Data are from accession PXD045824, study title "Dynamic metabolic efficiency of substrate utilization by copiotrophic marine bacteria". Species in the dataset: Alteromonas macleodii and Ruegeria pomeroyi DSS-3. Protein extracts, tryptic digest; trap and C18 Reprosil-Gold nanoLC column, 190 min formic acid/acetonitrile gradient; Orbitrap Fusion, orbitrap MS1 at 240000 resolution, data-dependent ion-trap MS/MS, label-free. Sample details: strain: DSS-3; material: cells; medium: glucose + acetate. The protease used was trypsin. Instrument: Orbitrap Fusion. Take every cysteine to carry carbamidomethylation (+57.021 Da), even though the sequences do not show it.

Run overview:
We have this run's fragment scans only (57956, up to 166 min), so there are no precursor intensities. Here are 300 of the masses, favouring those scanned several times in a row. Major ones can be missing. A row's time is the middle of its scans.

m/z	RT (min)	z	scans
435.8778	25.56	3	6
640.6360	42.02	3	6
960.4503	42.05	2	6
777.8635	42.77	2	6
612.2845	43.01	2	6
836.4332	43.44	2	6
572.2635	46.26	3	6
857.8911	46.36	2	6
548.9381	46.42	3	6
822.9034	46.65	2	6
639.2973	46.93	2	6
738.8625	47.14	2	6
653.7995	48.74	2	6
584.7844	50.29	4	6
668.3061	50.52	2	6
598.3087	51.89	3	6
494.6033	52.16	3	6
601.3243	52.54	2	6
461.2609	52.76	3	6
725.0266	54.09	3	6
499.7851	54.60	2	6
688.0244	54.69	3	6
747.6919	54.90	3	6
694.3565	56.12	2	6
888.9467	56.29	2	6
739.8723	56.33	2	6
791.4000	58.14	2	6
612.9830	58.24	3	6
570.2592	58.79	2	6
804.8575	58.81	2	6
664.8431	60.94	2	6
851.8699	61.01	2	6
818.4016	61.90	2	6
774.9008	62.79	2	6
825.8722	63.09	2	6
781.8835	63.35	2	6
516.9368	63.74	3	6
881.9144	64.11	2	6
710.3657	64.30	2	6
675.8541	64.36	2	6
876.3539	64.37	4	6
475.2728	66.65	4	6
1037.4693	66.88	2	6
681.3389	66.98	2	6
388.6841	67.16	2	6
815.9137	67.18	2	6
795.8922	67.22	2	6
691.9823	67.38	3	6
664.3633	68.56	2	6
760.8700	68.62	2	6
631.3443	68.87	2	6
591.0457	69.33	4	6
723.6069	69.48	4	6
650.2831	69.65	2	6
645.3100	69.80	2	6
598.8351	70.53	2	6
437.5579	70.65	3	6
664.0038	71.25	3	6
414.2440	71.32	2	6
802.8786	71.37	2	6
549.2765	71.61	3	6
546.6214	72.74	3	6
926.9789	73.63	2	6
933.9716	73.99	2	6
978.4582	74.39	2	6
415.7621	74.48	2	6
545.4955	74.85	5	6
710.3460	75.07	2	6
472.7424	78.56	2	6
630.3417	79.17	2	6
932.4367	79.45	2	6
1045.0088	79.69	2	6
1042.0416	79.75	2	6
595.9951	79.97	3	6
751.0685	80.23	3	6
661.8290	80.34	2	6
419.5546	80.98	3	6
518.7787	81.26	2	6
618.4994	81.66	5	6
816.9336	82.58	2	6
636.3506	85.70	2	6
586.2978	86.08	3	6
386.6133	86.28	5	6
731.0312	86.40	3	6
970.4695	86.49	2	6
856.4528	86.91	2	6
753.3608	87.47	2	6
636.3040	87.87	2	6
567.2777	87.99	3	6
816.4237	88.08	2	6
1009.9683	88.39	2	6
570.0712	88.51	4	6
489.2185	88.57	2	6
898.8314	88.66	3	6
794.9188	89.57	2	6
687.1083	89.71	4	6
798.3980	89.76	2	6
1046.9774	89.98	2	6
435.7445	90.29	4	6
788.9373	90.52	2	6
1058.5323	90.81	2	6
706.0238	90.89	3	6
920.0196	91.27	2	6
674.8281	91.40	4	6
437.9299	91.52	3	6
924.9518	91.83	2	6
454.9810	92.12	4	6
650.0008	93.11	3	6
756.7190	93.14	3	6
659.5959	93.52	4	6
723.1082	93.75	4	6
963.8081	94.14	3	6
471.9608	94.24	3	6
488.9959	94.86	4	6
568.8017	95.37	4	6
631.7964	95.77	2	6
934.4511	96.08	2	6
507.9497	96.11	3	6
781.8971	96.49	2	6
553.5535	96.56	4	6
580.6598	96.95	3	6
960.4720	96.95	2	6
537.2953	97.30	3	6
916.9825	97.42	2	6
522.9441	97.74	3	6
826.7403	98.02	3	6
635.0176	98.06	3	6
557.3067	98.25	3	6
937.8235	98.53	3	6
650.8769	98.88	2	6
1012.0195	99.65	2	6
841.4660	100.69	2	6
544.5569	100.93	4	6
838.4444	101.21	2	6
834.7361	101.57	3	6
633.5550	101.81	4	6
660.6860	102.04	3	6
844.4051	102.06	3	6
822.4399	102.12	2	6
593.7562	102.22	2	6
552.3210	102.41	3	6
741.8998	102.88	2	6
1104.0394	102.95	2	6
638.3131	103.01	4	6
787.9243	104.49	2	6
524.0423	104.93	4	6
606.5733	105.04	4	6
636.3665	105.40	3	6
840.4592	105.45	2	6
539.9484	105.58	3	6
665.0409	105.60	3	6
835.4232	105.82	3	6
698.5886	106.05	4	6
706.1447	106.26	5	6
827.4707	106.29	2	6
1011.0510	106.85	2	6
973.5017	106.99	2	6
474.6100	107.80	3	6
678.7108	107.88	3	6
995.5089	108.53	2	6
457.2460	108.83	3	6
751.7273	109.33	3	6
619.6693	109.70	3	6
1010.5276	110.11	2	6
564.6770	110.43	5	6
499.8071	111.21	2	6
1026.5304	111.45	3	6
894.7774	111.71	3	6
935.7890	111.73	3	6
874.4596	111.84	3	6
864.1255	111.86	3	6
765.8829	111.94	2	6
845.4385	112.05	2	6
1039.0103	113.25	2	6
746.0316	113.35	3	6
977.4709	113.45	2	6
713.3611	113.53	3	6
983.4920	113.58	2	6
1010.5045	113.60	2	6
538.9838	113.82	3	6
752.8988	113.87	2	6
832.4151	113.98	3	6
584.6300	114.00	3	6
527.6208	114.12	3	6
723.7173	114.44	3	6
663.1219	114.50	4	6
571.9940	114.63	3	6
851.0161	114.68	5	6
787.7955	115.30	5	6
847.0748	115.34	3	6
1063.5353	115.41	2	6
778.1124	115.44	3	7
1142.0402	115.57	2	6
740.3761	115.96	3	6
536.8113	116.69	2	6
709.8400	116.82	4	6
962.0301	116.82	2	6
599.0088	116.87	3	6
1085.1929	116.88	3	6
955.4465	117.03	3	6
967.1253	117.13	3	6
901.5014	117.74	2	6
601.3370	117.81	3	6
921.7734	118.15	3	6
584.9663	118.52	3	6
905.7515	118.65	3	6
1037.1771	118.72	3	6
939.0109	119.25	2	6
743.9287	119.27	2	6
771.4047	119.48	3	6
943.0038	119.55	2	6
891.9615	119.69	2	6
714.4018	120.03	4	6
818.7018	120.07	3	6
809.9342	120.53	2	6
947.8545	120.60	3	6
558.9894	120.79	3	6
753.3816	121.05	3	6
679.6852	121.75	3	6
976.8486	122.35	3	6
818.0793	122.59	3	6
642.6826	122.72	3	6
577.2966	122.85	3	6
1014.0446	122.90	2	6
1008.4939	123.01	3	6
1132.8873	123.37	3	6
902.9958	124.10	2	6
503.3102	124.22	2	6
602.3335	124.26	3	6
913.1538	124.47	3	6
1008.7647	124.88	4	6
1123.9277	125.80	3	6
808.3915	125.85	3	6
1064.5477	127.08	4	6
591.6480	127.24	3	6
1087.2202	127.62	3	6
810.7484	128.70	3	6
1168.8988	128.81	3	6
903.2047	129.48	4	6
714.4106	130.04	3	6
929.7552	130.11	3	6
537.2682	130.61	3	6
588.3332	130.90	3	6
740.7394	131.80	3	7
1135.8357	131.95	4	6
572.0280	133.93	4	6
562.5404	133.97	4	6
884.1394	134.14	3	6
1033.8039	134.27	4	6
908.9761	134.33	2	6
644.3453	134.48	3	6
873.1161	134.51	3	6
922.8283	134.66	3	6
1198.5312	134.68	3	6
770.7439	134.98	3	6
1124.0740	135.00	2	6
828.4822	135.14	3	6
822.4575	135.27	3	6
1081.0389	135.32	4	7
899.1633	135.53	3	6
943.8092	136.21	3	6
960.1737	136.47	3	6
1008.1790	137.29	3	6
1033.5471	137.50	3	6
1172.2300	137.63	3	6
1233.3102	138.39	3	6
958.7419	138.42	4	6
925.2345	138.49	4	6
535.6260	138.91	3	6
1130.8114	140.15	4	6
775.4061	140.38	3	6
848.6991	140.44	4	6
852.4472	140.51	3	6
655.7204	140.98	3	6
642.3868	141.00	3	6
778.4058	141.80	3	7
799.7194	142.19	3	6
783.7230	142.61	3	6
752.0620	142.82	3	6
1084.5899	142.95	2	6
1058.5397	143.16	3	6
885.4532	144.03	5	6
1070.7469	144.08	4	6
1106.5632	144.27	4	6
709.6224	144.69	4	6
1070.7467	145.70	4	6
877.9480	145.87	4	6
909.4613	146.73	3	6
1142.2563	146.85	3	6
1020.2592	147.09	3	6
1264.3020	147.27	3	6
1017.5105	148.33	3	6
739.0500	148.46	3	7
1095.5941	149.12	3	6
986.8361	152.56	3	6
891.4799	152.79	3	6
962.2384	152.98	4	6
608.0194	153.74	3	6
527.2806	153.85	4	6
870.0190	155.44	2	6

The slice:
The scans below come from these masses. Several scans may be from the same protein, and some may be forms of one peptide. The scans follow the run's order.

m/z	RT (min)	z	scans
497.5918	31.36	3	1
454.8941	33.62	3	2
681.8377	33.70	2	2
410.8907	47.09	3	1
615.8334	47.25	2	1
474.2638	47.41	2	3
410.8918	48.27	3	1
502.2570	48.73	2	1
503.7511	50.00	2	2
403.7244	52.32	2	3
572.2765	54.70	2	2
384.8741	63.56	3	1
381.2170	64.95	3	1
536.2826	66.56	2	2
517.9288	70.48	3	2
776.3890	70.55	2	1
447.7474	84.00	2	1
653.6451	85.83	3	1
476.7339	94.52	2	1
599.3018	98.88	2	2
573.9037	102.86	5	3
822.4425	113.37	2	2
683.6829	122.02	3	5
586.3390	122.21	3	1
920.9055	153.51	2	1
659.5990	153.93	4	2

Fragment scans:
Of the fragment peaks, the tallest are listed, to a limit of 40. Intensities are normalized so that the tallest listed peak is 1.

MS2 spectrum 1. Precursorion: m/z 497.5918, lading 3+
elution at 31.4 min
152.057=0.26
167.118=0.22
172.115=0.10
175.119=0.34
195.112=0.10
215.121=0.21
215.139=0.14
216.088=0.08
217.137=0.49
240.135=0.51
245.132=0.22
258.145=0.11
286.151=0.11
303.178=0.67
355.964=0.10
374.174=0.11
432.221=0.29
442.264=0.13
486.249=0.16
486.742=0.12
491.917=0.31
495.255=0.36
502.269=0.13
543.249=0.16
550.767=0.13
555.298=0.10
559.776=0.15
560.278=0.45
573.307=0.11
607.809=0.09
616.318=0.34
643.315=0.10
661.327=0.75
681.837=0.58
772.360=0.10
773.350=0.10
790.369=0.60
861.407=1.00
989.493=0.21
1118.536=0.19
Peak identities: 175.12 y1, 217.14 int ML-CO, 240.14 int EK-H2O, 245.13 int ML, 258.15 int EK, 286.15 y2-NH3, 303.18 y2, 374.17 int MLE, 432.22 y3, 442.26 int LEKA, 486.25 y8-H2O^2, 486.74 y8-NH3^2, 491.92 precursor-NH3^3, 495.26 y8^2, 502.27 b4, 543.25 y4-NH3, 550.77 y9-H2O^2, 559.78 y9^2, 560.28 y4, 607.81 y10-NH3^2, 616.32 y10^2, 643.32 y5-H2O, 661.33 y5, 681.84 y11^2, 772.36 y6-H2O, 773.35 y6-NH3, 790.37 y6, 861.41 y7, 989.49 y8, 1118.54 y9
Putative IDs: {"KMLEKAETQEQR": "firm"}
From: Oligoendopeptidase F (pepF, Q5LTK1)

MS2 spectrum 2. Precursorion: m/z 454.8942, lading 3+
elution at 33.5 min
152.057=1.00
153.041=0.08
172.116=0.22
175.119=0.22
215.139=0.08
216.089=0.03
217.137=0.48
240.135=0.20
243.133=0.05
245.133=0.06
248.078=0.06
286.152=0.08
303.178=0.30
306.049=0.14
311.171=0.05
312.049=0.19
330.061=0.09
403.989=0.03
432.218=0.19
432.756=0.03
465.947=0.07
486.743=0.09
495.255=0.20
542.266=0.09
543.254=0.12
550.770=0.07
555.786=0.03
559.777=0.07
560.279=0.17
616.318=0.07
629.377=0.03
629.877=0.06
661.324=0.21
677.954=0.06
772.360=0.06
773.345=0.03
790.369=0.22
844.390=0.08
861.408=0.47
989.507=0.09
Against scan 1, this peptide measures about 128.09 Da lighter. Shared peaks include that scan's y4, y5, y6, y7, y8, y8^2, y9^2 and y10^2.
Peak identities: 175.12 y1, 215.14 int LE-CO, 217.14 a2, 243.13 int LE, 245.13 b2, 286.15 y2-NH3, 303.18 y2, 432.22 y3, 486.74 y8-NH3^2, 495.26 y8^2, 542.27 y4-H2O, 543.25 y4-NH3, 550.77 y9-H2O^2, 559.78 y9^2, 560.28 y4, 616.32 y10^2, 661.32 y5, 772.36 y6-H2O, 773.35 y6-NH3, 790.37 y6, 861.41 y7, 989.51 y8
Putative IDs: {"MLEKAETQEQR": "firm"}
From: Oligoendopeptidase F (pepF, Q5LTK1)

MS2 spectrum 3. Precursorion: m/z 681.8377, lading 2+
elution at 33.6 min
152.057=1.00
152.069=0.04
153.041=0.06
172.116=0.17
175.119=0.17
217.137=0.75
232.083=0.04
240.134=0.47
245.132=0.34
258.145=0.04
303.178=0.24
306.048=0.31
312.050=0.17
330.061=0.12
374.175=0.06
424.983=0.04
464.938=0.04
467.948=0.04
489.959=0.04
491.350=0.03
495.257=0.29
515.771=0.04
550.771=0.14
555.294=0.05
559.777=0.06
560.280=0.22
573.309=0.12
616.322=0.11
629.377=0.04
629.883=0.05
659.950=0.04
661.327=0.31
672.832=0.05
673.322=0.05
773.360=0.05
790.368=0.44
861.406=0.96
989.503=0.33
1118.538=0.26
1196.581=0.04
The same neutral mass as scan 2, at another charge and at about the same time. The peaks in common include scan 2's y4, y5, y6, y7, y8, y8^2, y9^2 and y10^2.
Peak identities: 175.12 y1, 217.14 a2, 240.13 int EK-H2O, 245.13 b2, 258.15 int EK, 303.18 y2, 374.18 b3, 495.26 y8^2, 550.77 y9-H2O^2, 555.29 b5-H2O, 559.78 y9^2, 560.28 y4, 573.31 b5, 616.32 y10^2, 661.33 y5, 672.83 precursor-H2O^2, 673.32 precursor-NH3^2, 790.37 y6, 861.41 y7, 989.50 y8, 1118.54 y9
Putative IDs: {"MLEKAETQEQR": "firm"}
From: Oligoendopeptidase F (pepF, Q5LTK1)

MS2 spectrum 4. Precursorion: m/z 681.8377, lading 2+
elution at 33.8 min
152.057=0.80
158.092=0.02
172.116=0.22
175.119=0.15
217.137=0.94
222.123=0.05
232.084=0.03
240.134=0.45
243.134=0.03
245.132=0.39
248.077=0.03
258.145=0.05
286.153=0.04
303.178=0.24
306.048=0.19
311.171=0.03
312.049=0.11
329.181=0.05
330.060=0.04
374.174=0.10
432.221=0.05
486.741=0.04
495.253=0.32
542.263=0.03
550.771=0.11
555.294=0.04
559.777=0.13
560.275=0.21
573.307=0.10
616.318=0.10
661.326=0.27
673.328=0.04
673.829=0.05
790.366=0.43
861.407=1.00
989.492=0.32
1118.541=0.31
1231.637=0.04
The same precursor as scan 3 and at about the same time. Shared peaks include scan 3's y4, y5, y6, y7, y8^2, y9, y9^2 and y10^2.
Peak identities: 158.09 y1-NH3, 175.12 y1, 217.14 a2, 240.13 int EK-H2O, 243.13 int LE, 245.13 b2, 258.15 int EK, 286.15 y2-NH3, 303.18 y2, 311.17 int EKA-H2O, 329.18 int EKA, 374.17 b3, 432.22 y3, 486.74 y8-NH3^2, 495.25 y8^2, 542.26 y4-H2O, 550.77 y9-H2O^2, 555.29 b5-H2O, 559.78 y9^2, 560.28 y4, 573.31 b5, 616.32 y10^2, 661.33 y5, 673.33 precursor-NH3^2, 673.83 precursor-NH3^2 isotope, 790.37 y6, 861.41 y7, 1118.54 y9, 1231.64 y10
Putative IDs: {"MLEKAETQEQR": "firm"}
From: Oligoendopeptidase F (pepF, Q5LTK1)

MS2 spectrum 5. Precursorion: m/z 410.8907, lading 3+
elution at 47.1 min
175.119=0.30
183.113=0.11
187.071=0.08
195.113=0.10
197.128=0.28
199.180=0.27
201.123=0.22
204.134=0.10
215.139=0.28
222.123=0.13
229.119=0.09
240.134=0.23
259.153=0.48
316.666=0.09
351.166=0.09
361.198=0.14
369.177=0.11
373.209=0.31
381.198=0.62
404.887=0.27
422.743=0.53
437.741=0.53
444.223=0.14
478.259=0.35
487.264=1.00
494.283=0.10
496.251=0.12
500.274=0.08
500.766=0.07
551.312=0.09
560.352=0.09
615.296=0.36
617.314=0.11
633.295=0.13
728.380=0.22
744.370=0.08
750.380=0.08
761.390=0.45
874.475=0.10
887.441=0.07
Peak identities: 175.12 y1, 201.12 int EV-CO, 229.12 int EV, 240.13 b2-H2O, 259.15 y3^2, 316.67 y4^2, 361.20 y2, 369.18 b3-H2O, 373.21 y5^2, 404.89 precursor-H2O^3, 422.74 y6^2, 478.26 y7-H2O^2, 487.26 y7^2, 500.27 y3-NH3, 551.31 y8^2, 615.30 y4-NH3, 728.38 y5-NH3
Putative IDs: {"EKEVIDRWR": "firm"}
From: Oligoendopeptidase F (pepF, Q5LTK1)

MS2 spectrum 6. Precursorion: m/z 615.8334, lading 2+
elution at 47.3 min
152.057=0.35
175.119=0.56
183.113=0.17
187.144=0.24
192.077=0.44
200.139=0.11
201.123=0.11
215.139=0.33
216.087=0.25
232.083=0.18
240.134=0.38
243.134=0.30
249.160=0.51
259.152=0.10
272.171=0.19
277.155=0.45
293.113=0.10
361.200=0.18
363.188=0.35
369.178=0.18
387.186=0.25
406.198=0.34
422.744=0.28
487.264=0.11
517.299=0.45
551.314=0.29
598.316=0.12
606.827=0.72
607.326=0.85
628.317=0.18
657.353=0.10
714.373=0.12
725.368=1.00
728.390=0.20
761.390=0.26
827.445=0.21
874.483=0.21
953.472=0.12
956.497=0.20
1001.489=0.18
The same neutral mass as scan 5, at another charge and at about the same time. The peaks in common include scan 5's y1, y2, y6^2, y7^2 and y8^2.
Peak identities: 175.12 y1, 240.13 b2-H2O, 361.20 y2, 369.18 b3-H2O, 387.19 b3, 422.74 y6^2, 487.26 y7^2, 517.30 y3, 551.31 y8^2, 606.83 precursor-H2O^2, 607.33 precursor-NH3^2, 714.37 b6, 728.39 y5-NH3, 827.45 y6-NH3, 956.50 y7-NH3
Putative IDs: {"EKEVIDRWR": "firm"}
From: Oligoendopeptidase F (pepF, Q5LTK1)

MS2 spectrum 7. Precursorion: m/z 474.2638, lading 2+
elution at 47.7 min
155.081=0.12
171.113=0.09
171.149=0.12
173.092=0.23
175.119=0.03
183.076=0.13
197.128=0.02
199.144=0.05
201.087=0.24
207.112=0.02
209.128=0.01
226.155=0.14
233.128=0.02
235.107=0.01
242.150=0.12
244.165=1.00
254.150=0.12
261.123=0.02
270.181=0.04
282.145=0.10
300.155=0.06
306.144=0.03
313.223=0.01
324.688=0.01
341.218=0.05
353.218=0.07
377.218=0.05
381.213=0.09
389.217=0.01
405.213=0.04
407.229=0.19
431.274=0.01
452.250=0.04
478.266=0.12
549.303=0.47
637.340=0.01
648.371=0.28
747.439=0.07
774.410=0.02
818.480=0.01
Peak identities: 171.11 int AV, 171.15 int VV-CO, 173.09 a2, 183.08 b2-H2O, 199.14 int VV, 201.09 b2, 207.11 int AY-CO, 226.16 y2-H2O, 233.13 int YP-CO, 235.11 int AY, 242.15 int VAA, 244.17 y2, 261.12 int YP, 270.18 int AVV, 282.15 b3-H2O, 300.16 b3, 306.14 int AAY, 324.69 y6^2, 341.22 int AVVA, 381.21 b4-H2O, 389.22 y3-H2O, 405.21 int VAAY, 407.23 y3, 452.25 b5-H2O, 478.27 y4, 549.30 y5, 648.37 y6, 747.44 y7, 818.48 y8
Putative IDs: {"EAVVAAYPK": "firm"}
From: Oligoendopeptidase F (pepF, Q5LTK1)

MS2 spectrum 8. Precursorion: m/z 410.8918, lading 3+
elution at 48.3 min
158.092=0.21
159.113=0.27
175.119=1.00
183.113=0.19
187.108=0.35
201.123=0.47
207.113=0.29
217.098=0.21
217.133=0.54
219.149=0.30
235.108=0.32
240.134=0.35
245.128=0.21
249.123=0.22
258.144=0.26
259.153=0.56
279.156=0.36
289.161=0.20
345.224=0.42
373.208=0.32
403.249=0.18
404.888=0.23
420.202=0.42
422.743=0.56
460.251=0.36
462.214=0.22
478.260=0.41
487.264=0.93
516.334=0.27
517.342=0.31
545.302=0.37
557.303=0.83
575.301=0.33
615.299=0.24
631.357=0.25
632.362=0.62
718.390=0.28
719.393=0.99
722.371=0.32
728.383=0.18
The same neutral mass as scan 6, in a different charge state. Shared peaks include that scan's y1, y6^2 and y7^2.
Peak identities: 158.09 y1-NH3, 175.12 y1, 240.13 b2-H2O, 258.14 b2, 259.15 y3^2, 373.21 y5^2, 404.89 precursor-H2O^3, 422.74 y6^2, 478.26 y7-H2O^2, 487.26 y7^2, 615.30 y4-NH3, 728.38 y5-NH3
Putative IDs: {"EKEVIDRWR": "firm"}
From: Oligoendopeptidase F (pepF, Q5LTK1)

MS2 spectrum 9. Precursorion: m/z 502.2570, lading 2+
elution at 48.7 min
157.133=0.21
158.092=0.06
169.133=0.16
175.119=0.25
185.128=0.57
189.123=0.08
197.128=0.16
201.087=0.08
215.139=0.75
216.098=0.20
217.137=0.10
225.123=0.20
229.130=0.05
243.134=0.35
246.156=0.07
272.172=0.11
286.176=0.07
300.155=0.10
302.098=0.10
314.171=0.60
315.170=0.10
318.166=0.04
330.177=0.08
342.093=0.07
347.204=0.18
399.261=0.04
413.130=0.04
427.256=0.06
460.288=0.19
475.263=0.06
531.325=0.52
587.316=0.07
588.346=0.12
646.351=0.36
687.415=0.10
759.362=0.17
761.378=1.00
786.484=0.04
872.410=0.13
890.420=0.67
Peak identities: 157.13 int AL-CO, 158.09 y1-NH3, 175.12 y1, 185.13 int AL, 215.14 a2, 225.12 b2-H2O, 229.13 y2-NH3, 243.13 b2, 246.16 y2, 286.18 int ALT, 300.16 int DAL, 302.10 int DDA, 315.17 y6-NH3^2, 330.18 y3-NH3, 347.20 y3, 460.29 y4, 531.33 y5, 646.35 y6, 761.38 y7, 872.41 y8-H2O, 890.42 y8
Putative IDs: {"IEDDALTAR": "firm"}
From: Oligoendopeptidase F (pepF, Q5LTK1)

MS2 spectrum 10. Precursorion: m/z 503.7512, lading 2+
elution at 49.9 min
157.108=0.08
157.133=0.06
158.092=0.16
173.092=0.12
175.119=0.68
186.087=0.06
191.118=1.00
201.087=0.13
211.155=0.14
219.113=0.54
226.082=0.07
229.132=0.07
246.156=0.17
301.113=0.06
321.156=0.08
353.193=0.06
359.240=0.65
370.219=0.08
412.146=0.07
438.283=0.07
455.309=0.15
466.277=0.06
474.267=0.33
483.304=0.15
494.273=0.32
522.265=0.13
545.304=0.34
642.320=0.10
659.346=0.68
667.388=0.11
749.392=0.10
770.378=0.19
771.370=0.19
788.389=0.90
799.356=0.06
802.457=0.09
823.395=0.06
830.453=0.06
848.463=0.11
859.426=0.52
Peak identities: 157.11 y1-H2O, 158.09 y1-NH3, 173.09 int AE-CO, 175.12 y1, 186.09 int NA, 191.12 a2, 201.09 int AE, 219.11 b2, 229.13 y2-NH3, 246.16 y2, 301.11 int NAD, 359.24 y3, 474.27 y4, 545.30 y5, 642.32 y6-NH3, 659.35 y6, 770.38 y7-H2O, 771.37 y7-NH3, 788.39 y7, 859.43 y8
Putative IDs: {"FAENADLAR": "firm"}
From: Oligoendopeptidase F (pepF, Q5LTK1)
Likely interfering peptide: RVNIPSYR/2 at m/z 502.79, with 370.22 b3, 483.30 b4, 522.27 y4, 667.39 b6, 749.39 y6, 830.45 b7, 848.46 y7

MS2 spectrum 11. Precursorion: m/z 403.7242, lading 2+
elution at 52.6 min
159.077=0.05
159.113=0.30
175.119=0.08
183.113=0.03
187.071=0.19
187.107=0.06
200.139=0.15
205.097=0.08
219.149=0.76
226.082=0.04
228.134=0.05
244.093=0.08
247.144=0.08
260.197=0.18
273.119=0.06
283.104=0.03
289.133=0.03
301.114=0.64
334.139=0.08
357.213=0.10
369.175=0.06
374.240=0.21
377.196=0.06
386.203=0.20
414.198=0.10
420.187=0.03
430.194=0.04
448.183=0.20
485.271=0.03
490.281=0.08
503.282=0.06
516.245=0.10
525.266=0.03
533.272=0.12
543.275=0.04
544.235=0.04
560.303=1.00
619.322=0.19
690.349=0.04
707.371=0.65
Peak identities: 159.08 int GE-CO, 187.07 int GE, 200.14 int NI-CO, 205.10 int FG, 219.15 a2, 226.08 int EN-H2O, 228.13 int NI, 244.09 int EN, 247.14 b2, 260.20 y2, 283.10 int GEN-H2O, 301.11 int GEN, 334.14 int FGE, 357.21 y3-NH3, 374.24 y3, 414.20 int GENI, 448.18 int FGEN, 485.27 y4-H2O, 503.28 y4, 543.28 y5-NH3, 560.30 y5, 690.35 y6-NH3, 707.37 y6
Putative IDs: {"VFGENIK": "firm"}
From: Oligoendopeptidase F (pepF, Q5LTK1)

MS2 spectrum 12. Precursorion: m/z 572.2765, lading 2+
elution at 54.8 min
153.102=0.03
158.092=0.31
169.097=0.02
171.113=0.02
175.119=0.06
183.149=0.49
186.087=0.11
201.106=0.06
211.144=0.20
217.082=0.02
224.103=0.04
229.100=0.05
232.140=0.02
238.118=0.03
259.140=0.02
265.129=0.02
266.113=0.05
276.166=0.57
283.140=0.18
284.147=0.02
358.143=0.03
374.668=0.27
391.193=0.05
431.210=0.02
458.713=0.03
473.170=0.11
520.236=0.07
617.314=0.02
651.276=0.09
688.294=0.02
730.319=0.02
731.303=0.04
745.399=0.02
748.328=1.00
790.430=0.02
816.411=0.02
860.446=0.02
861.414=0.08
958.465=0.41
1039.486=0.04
Peak identities: 158.09 a2, 169.10 int AP, 175.12 y1, 183.15 int PL-CO, 186.09 b2, 201.11 int PM-CO, 211.14 int PL, 217.08 int DT, 229.10 int PM, 259.14 y2-NH3, 265.13 b3-H2O, 266.11 b3-NH3, 276.17 y2, 283.14 b3, 358.14 int PME, 374.67 y6^2, 391.19 y3, 431.21 y7^2, 473.17 int PMED, 520.24 y4, 651.28 y5, 730.32 y6-H2O, 731.30 y6-NH3, 748.33 y6, 861.41 y7, 958.47 y8
Putative IDs: {"NAPLPMEDTR": "firm"}
From: Oligoendopeptidase F (pepF, Q5LTK1)

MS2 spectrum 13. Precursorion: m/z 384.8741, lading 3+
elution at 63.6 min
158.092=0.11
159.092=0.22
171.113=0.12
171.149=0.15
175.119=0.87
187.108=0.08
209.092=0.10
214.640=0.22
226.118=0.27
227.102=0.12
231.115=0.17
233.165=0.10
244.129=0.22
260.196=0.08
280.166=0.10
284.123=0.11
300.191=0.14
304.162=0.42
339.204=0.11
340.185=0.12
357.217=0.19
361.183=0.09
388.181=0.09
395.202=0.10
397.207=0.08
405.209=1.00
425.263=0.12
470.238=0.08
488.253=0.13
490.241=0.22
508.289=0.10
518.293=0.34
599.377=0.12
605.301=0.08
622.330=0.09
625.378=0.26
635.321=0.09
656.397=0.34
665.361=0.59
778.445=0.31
Peak identities: 158.09 y1-NH3, 175.12 y1, 244.13 int DK, 304.16 y2, 388.18 y3-NH3, 405.21 y3, 470.24 b4-H2O, 488.25 b4, 518.29 y4, 635.32 b5, 665.36 y5, 778.45 y6
Putative IDs: {"MDKIFITER": "firm"}
From: Thioesterase family protein (SPO1457, Q5LTF7)

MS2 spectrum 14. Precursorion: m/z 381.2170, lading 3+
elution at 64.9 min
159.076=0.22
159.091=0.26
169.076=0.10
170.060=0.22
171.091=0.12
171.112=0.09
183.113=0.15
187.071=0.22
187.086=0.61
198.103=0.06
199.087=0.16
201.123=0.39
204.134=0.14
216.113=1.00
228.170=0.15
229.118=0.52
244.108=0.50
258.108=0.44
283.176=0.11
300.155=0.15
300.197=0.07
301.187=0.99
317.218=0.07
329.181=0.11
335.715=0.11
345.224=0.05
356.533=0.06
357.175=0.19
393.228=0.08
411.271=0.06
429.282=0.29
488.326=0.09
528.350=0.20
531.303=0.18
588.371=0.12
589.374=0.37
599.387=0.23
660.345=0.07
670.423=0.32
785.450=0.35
Peak identities: 159.08 int DA-CO, 159.09 Imm-W, 171.11 int AV, 187.07 int DA, 201.12 int ID-CO, 204.13 y2, 216.11 a2, 228.17 int VK, 229.12 int ID, 244.11 b2, 258.11 int DAA, 283.18 y3-H2O, 300.16 int IDA, 300.20 y6^2, 301.19 y3, 335.72 y7^2, 357.18 int DAAV, 393.23 y8^2, 411.27 y4-H2O, 429.28 y4, 528.35 y5, 599.39 y6, 670.42 y7, 785.45 y8
Putative IDs: {"GWIDAAVKPGK": "firm"}
From: Oligoendopeptidase F (pepF, Q5LTK1)

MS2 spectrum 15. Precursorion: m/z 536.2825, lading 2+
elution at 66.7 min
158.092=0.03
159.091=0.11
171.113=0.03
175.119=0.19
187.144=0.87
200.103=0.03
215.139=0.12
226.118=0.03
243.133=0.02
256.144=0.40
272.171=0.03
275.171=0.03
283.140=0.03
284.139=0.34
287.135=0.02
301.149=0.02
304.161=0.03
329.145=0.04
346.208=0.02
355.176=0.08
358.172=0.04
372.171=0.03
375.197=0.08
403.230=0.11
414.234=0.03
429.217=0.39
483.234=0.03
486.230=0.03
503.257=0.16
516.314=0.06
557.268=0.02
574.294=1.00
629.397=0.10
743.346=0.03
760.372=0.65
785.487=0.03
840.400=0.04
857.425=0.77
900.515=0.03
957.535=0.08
Peak identities: 158.09 y1-NH3, 159.09 Imm-W, 175.12 y1, 187.14 a2, 200.10 int AQ, 215.14 b2, 256.14 int PW-CO, 284.14 int PW, 287.14 y2-NH3, 304.16 y2, 329.15 int QAE, 355.18 int PWA, 358.17 y3-NH3, 375.20 y3, 429.22 y7^2, 483.23 int PWAQ, 486.23 y4-NH3, 503.26 y4, 557.27 y5-NH3, 574.29 y5, 743.35 y6-NH3, 760.37 y6, 840.40 y7-NH3, 857.43 y7
Putative IDs: {"TIPWAQAER": "firm"}
From: Oligoendopeptidase F (pepF, Q5LTK1)

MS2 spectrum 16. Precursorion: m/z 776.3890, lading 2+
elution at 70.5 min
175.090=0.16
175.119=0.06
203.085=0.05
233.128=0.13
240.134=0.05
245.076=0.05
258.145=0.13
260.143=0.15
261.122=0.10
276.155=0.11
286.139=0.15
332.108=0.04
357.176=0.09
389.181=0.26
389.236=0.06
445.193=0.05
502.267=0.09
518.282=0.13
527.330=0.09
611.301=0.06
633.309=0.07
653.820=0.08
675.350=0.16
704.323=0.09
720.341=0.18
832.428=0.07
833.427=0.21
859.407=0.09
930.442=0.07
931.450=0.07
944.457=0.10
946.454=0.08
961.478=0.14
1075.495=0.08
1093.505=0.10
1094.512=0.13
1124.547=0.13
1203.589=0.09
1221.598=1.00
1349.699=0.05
Peak identities: 175.09 a2, 203.09 b2, 233.13 int PY-CO, 245.08 int DE, 258.15 y2-H2O, 260.14 int MK, 261.12 int PY, 276.16 y2, 332.11 int SDE, 389.18 int PYQ, 389.24 y3, 445.19 int LSDE, 502.27 int PYQL, 518.28 y4, 611.30 y10^2, 633.31 y5, 675.35 y11^2, 704.32 int PYQLSD, 720.34 y6, 833.43 y7, 944.46 y8-NH3, 961.48 y8, 1124.55 y9, 1203.59 y10-H2O, 1221.60 y10, 1349.70 y11
Putative IDs: {"AMKPYQLSDELEK": "firm"}
From: Oligoendopeptidase F (pepF, Q5LTK1)
Likely interfering peptide: ADVAVYAGCDAPIAR/2 at m/z 774.88, with 175.12 y1, 286.14 b3, 357.18 b4, 527.33 y5, 859.41 y8, 930.44 y9, 1093.51 y10

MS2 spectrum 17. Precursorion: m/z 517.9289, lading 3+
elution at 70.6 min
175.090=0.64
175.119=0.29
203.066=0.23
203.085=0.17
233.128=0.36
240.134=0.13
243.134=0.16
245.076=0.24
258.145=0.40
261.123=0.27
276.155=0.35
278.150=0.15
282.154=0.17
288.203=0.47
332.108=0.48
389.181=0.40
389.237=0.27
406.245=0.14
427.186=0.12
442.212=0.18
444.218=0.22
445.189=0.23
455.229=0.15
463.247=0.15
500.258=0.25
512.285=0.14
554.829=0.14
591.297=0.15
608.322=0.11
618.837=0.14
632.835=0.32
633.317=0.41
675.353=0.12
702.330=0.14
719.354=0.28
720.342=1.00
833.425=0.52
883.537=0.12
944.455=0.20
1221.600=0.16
The same neutral mass as scan 16, in a different charge state and at about the same time. Recurring here: scan 16's b2, y2, y3, y6, y7, y10 and y11^2.
Peak identities: 175.09 a2, 203.07 int SD, 203.09 b2, 233.13 int PY-CO, 243.13 int EL, 245.08 int DE, 258.15 y2-H2O, 261.12 int PY, 276.16 y2, 332.11 int SDE, 389.18 int PYQ, 389.24 y3, 445.19 int LSDE, 591.30 b5, 675.35 y11^2, 702.33 b6-NH3, 719.35 b6, 720.34 y6, 833.43 y7, 944.46 y8-NH3, 1221.60 y10
Putative IDs: {"AMKPYQLSDELEK": "firm"}
From: Oligoendopeptidase F (pepF, Q5LTK1)

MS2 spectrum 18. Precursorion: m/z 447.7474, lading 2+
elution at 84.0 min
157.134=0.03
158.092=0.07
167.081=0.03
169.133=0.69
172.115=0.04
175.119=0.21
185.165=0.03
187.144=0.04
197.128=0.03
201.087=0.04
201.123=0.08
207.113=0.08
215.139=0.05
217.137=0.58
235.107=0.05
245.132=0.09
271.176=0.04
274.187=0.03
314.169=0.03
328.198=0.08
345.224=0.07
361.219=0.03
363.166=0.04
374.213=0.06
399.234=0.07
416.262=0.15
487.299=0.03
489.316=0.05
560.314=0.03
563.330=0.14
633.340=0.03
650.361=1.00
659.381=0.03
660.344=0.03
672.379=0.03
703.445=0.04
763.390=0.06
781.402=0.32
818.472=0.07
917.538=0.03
Peak identities: 158.09 y1-NH3, 175.12 y1, 207.11 int SF-CO, 217.14 a2, 235.11 int SF, 245.13 b2, 271.18 y2-NH3, 328.20 y3-NH3, 345.22 y3, 363.17 int SFAG, 399.23 y4-NH3, 416.26 y4, 563.33 y5, 633.34 y6-NH3, 650.36 y6, 763.39 y7-H2O, 781.40 y7
Putative IDs: {"IMSFAGLR": "firm"}
From: Oligoendopeptidase F (pepF, Q5LTK1)
Likely interfering peptide: IAELVDTLVSRK/3 at m/z 448.60, with 314.17 b3, 489.32 y4, 703.45 y6, 818.47 y7, 917.54 y8

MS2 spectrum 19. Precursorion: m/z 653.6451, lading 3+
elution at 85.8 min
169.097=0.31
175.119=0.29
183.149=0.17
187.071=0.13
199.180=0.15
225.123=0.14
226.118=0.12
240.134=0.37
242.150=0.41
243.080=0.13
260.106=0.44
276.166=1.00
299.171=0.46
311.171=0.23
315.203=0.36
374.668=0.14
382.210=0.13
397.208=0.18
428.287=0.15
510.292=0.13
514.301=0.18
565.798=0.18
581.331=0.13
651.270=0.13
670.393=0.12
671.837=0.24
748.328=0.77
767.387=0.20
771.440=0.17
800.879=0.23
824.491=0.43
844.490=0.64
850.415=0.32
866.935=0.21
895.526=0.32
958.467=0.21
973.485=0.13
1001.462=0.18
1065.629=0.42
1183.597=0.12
Relative to scan 12, this peptide measures about 815.38 Da heavier. The peaks in common include scan 12's y1, y2, y5, y6, y6^2 and y8. Moved by the same mass: that scan's b2 to 1001.46 (b8 here).
Peak identities: 175.12 y1, 243.08 b2-NH3, 260.11 b2, 276.17 y2, 374.67 y6^2, 651.27 y5, 748.33 y6, 800.88 y13^2, 850.42 y14^2, 958.47 y8, 1001.46 b8
Putative IDs: {"MQVWDRNAPLPMEDTR": "good"}
From: Oligoendopeptidase F (pepF, Q5LTK1)
Likely interfering peptide: IQGIAPLGEIPAK/2 at m/z 653.89, with 242.15 b2, 299.17 b3, 315.20 y3, 428.29 y4, 824.49 y8, 895.53 y9, 1065.63 y11

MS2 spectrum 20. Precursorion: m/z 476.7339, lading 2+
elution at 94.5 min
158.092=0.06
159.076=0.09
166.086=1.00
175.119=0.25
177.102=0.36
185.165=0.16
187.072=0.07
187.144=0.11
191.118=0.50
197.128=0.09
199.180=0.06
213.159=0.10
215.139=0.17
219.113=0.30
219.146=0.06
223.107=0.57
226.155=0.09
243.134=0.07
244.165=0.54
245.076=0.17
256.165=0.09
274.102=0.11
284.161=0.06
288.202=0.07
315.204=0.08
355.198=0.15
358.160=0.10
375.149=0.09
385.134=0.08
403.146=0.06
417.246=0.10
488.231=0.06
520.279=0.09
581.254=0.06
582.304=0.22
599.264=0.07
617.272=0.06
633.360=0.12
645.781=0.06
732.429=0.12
Peak identities: 166.09 y1, 187.14 a2, 197.13 b2-H2O, 215.14 b2, 223.11 y2, 274.10 int SAD, 284.16 b3-H2O, 355.20 b4-H2O, 358.16 int DEL, 375.15 int TSAD, 403.15 int SADE, 488.23 b5, 599.26 b6-H2O, 617.27 b6
Putative IDs: {"LTSADELGF": "firm"}
From: Thioesterase family protein (SPO1457, Q5LTF7)

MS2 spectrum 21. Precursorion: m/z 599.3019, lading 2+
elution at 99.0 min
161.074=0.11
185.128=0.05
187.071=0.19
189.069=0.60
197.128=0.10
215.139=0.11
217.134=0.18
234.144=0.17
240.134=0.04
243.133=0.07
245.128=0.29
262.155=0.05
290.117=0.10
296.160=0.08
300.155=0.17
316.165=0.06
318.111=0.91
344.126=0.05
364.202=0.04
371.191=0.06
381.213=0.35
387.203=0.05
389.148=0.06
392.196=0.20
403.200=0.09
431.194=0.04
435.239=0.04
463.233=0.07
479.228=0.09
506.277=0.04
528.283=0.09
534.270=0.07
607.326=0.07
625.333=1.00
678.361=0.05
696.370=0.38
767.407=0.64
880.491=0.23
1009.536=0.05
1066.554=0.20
Peak identities: 161.07 a2, 185.13 int IA, 187.07 int GE, 189.07 b2, 215.14 int EI-CO, 217.13 int PF-CO, 234.14 y2, 240.13 int AAP, 243.13 int EI, 245.13 int PF, 290.12 a3, 300.16 int GEI, 316.17 int APF, 318.11 b3, 371.19 int GEIA, 381.21 y3, 387.20 int AAPF, 392.20 int PFF, 403.20 a4, 431.19 b4, 463.23 int APFF, 479.23 int PFFS, 528.28 y4, 607.33 y5-H2O, 625.33 y5, 678.36 y6-H2O, 696.37 y6, 767.41 y7, 880.49 y8, 1009.54 y9, 1066.55 y10
Putative IDs: {"MGEIAAPFFSK": "firm"}
From: Oligoendopeptidase F (pepF, Q5LTK1)

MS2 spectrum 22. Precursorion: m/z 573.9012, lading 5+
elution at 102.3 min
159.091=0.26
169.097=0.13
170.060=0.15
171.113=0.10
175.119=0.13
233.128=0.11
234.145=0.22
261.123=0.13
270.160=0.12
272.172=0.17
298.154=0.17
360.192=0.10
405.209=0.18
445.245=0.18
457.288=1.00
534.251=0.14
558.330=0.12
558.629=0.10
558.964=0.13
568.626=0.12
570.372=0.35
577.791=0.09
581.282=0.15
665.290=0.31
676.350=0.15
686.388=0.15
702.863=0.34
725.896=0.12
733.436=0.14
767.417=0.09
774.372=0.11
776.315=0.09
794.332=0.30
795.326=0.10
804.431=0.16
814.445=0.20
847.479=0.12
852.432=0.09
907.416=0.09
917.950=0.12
Peak identities: 169.10 b2, 175.12 y1, 272.17 y2, 360.19 int PYV, 457.29 y4, 570.37 y5, 581.28 b12-H2O^2, 725.90 y12^2, 733.44 y6, 847.48 y7
Putative IDs: {"APGAFAHPTVTEVHPYVMLNYLGKPR": "good"}
From: Oligoendopeptidase F (pepF, Q5LTK1)
Likely interfering peptide: LPAYLQQLEMESNGK/3 at m/z 574.29, with 405.21 y4, 445.25 b4, 534.25 y5, 558.33 b5, 665.29 y6, 686.39 b6, 794.33 y7, 814.45 b7, 907.42 y8

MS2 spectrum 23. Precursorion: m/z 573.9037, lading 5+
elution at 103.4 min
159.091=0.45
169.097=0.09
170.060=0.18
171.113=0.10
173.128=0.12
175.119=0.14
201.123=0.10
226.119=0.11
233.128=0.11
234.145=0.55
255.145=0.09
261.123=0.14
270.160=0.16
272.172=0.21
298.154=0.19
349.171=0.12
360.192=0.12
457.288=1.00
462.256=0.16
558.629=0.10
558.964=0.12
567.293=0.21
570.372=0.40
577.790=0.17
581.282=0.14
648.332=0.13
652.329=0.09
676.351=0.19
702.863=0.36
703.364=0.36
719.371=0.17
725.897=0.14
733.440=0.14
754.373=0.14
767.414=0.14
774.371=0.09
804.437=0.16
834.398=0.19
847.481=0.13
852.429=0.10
The same precursor as scan 22. The peaks in common include that scan's b2, y1, y2, y4, y5, y6, y7 and y12^2.
Peak identities: 169.10 b2, 175.12 y1, 226.12 b3, 255.15 y2-NH3, 272.17 y2, 360.19 int PYV, 457.29 y4, 570.37 y5, 581.28 b12-H2O^2, 725.90 y12^2, 733.44 y6, 847.48 y7
Putative IDs: {"APGAFAHPTVTEVHPYVMLNYLGKPR": "good"}
From: Oligoendopeptidase F (pepF, Q5LTK1)

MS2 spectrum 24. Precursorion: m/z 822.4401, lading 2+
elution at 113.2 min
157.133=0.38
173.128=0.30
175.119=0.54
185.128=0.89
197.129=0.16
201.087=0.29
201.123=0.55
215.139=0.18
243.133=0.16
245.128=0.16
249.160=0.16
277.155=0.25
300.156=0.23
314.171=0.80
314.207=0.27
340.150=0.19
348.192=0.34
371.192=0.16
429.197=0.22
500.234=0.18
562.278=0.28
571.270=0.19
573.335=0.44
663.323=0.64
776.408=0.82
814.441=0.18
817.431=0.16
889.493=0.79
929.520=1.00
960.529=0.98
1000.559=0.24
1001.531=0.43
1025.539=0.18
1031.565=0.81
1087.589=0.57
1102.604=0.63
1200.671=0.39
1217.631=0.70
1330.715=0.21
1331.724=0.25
Peak identities: 157.13 a2, 175.12 y1, 185.13 b2, 197.13 int LT-H2O, 201.09 int AE, 215.14 int LT, 243.13 int EL, 300.16 int LDA, 314.17 b3, 371.19 int LDAA, 429.20 int AELD, 562.28 y4, 663.32 y5, 776.41 y6, 889.49 y7, 960.53 y8, 1031.57 y9, 1102.60 y10, 1217.63 y11, 1330.72 y12, 1331.72 y12 isotope
Putative IDs: {"LAELDAAALLTCVQR": "firm"}
From: Oligoendopeptidase F (pepF, Q5LTK1)

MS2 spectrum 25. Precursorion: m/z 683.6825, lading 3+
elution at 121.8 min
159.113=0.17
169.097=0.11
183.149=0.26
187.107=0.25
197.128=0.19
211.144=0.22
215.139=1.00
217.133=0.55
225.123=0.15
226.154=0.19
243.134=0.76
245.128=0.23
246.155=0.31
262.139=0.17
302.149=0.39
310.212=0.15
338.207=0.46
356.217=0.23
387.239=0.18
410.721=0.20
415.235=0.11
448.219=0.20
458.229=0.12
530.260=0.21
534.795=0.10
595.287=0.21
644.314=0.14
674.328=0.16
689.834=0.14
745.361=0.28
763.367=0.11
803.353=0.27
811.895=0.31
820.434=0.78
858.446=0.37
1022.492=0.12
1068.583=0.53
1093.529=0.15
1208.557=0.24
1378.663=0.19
Peak identities: 169.10 int AP, 215.14 a2, 217.13 int PF-CO, 225.12 b2-H2O, 226.15 int PK, 243.13 b2, 245.13 int PF, 262.14 y2, 302.15 int PFG, 338.21 b3-H2O, 356.22 b3, 410.72 y6^2, 415.24 int PFGL, 448.22 y3, 530.26 int PFGLD, 595.29 y4, 674.33 int PKFWD, 689.83 y12^2, 763.37 y13^2, 811.90 y14^2, 820.43 y6, 1022.49 y8, 1093.53 y9, 1208.56 y10, 1378.66 y12
Putative IDs: {"ELLAPFGLDASDPKFWDK": "firm"}
From: Oligoendopeptidase F (pepF, Q5LTK1)

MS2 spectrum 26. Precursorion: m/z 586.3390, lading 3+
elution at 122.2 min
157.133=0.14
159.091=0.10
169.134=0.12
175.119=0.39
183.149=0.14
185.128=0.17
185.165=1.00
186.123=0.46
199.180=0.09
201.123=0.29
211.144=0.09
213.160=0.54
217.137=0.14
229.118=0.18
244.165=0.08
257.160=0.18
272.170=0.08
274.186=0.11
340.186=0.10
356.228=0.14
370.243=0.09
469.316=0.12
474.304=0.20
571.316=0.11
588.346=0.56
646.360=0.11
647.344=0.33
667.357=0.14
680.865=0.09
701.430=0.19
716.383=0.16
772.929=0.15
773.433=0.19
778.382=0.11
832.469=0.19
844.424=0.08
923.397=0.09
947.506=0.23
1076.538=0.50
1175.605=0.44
Peak identities: 157.13 int LA-CO, 175.12 y1, 185.13 int LA, 185.17 a2, 186.12 int GK, 201.12 int TV, 213.16 b2, 229.12 int VE, 257.16 y2-NH3, 274.19 y2, 356.23 y3-NH3, 370.24 int LAGK, 474.30 y4, 571.32 y5-NH3, 588.35 y5, 680.87 y12^2, 701.43 y6, 716.38 y13^2, 772.93 y14^2, 773.43 y14^2 isotope, 832.47 y7, 1076.54 y9, 1175.61 y10
Putative IDs: {"VLLAGKVEDMINTVVR": "firm"}
From: Oligoendopeptidase F (pepF, Q5LTK1)

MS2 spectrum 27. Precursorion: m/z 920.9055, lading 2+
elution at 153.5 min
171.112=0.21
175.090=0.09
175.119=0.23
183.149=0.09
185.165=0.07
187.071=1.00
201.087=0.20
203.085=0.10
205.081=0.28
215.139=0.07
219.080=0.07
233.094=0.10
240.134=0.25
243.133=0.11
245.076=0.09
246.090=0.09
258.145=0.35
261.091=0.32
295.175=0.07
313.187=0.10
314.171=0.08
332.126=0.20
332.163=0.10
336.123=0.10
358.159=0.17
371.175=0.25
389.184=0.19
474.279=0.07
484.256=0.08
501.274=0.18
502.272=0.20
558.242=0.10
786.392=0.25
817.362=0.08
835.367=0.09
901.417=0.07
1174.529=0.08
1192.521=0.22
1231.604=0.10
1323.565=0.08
Peak identities: 171.11 b2, 175.09 int AM-CO, 187.07 y2-H2O, 201.09 int EA, 203.09 int AM, 205.08 y2, 215.14 int EL-CO, 219.08 int SM, 233.09 int ME-CO, 240.13 b3-H2O, 243.13 int EL, 245.08 int DE, 258.15 b3, 261.09 int ME, 314.17 int LEA, 332.13 int EAM, 332.16 int LSM, 336.12 y3, 358.16 int IDE, 371.18 b4-H2O, 389.18 b4, 484.26 b5-H2O, 502.27 b5, 817.36 b8-H2O, 835.37 b8, 1174.53 b11-H2O, 1192.52 b11
Putative IDs: {"GLSMISDMIDELEAMEG": "firm"}
From: Oligoendopeptidase F (pepF, Q5LTK1)

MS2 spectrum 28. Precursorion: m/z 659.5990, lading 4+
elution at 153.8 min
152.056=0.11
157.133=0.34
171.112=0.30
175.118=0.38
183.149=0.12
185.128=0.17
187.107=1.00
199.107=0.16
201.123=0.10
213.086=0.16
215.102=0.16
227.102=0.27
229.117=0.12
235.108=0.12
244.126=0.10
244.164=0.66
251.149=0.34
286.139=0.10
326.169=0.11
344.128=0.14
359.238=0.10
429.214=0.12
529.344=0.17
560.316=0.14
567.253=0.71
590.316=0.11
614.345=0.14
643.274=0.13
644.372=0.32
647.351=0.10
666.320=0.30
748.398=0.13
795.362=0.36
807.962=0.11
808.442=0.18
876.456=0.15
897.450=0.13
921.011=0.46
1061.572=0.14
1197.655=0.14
Peak identities: 244.16 y2, 251.15 b2, 326.17 int VEP, 567.25 b5, 614.35 y17^3, 644.37 y12^2, 666.32 b6, 795.36 b7, 807.96 y15^2, 921.01 y17^2
Putative IDs: {"HLSNDVEPEVVEALREAVVAAYPK": "good"}
From: Oligoendopeptidase F (pepF, Q5LTK1)
Likely interfering peptide: DVPDMLDALAEVGLHAIQTSGNTIR/4 at m/z 659.84, with 175.12 y1, 215.10 b2, 560.32 y5, 647.35 y6, 748.40 y7, 876.46 y8

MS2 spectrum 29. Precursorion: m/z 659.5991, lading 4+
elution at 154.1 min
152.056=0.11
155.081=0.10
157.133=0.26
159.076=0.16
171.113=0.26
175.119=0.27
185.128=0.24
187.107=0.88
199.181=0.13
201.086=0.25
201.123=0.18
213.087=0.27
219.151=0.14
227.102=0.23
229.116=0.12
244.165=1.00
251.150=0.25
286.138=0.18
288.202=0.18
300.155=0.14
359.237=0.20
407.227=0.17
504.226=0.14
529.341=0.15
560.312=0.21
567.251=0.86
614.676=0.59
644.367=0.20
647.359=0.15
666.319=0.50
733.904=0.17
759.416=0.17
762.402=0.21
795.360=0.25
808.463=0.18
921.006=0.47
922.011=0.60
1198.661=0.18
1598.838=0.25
The same precursor as scan 28 and at about the same time. Shared peaks include that scan's b2, b5, b6, b7, y2, y12^2 and y17^2.
Peak identities: 244.17 y2, 251.15 b2, 300.16 int VEA, 407.23 y3, 567.25 b5, 644.37 y12^2, 666.32 b6, 795.36 b7, 921.01 y17^2
Putative IDs: {"HLSNDVEPEVVEALREAVVAAYPK": "good"}
From: Oligoendopeptidase F (pepF, Q5LTK1)

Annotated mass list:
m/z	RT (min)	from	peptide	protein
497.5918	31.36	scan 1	KMLEKAETQEQR	pepF
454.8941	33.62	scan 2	MLEKAETQEQR	pepF
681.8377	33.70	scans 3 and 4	MLEKAETQEQR	pepF
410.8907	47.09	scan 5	EKEVIDRWR	pepF
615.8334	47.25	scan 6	EKEVIDRWR	pepF
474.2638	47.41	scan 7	EAVVAAYPK	pepF
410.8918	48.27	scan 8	EKEVIDRWR	pepF
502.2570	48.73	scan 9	IEDDALTAR	pepF
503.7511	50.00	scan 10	FAENADLAR	pepF
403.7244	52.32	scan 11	VFGENIK	pepF
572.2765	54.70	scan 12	NAPLPMEDTR	pepF
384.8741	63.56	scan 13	MDKIFITER	Thioesterase family protein (Q5LTF7)
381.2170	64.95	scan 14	GWIDAAVKPGK	pepF
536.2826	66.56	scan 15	TIPWAQAER	pepF
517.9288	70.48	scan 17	AMKPYQLSDELEK	pepF
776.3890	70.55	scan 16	AMKPYQLSDELEK	pepF
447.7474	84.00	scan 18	IMSFAGLR	pepF
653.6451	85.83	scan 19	MQVWDRNAPLPMEDTR	pepF
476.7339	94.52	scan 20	LTSADELGF	Thioesterase family protein (Q5LTF7)
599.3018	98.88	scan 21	MGEIAAPFFSK	pepF
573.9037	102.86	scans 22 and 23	APGAFAHPTVTEVHPYVMLNYLGKPR	pepF
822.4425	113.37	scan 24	LAELDAAALLTCVQR	pepF
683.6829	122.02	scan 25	ELLAPFGLDASDPKFWDK	pepF
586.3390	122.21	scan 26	VLLAGKVEDMINTVVR	pepF
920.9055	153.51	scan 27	GLSMISDMIDELEAMEG	pepF
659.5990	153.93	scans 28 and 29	HLSNDVEPEVVEALREAVVAAYPK	pepF

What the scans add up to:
- Scans 1, 2, 3, 4, 5, 6, 7, 8, 9, 10, 11, 12, 14, 15, 16, 17, 18, 19, 21, 22, 23, 24, 25, 26, 27, 28 and 29: 20 peptides of Oligoendopeptidase F (pepF, Q5LTK1). These scans cover residues 62-76, 87-94, 132-149, 159-171, 230-236, 248-256, 266-289, 307-331, 344-391, 438-449, 451-466 and 572-606 of its 606 residues.
- Scans 13 and 20: 2 peptides of Thioesterase family protein (SPO1457, Q5LTF7). These scans cover residues 1-9 and 135-143 of its 143 residues.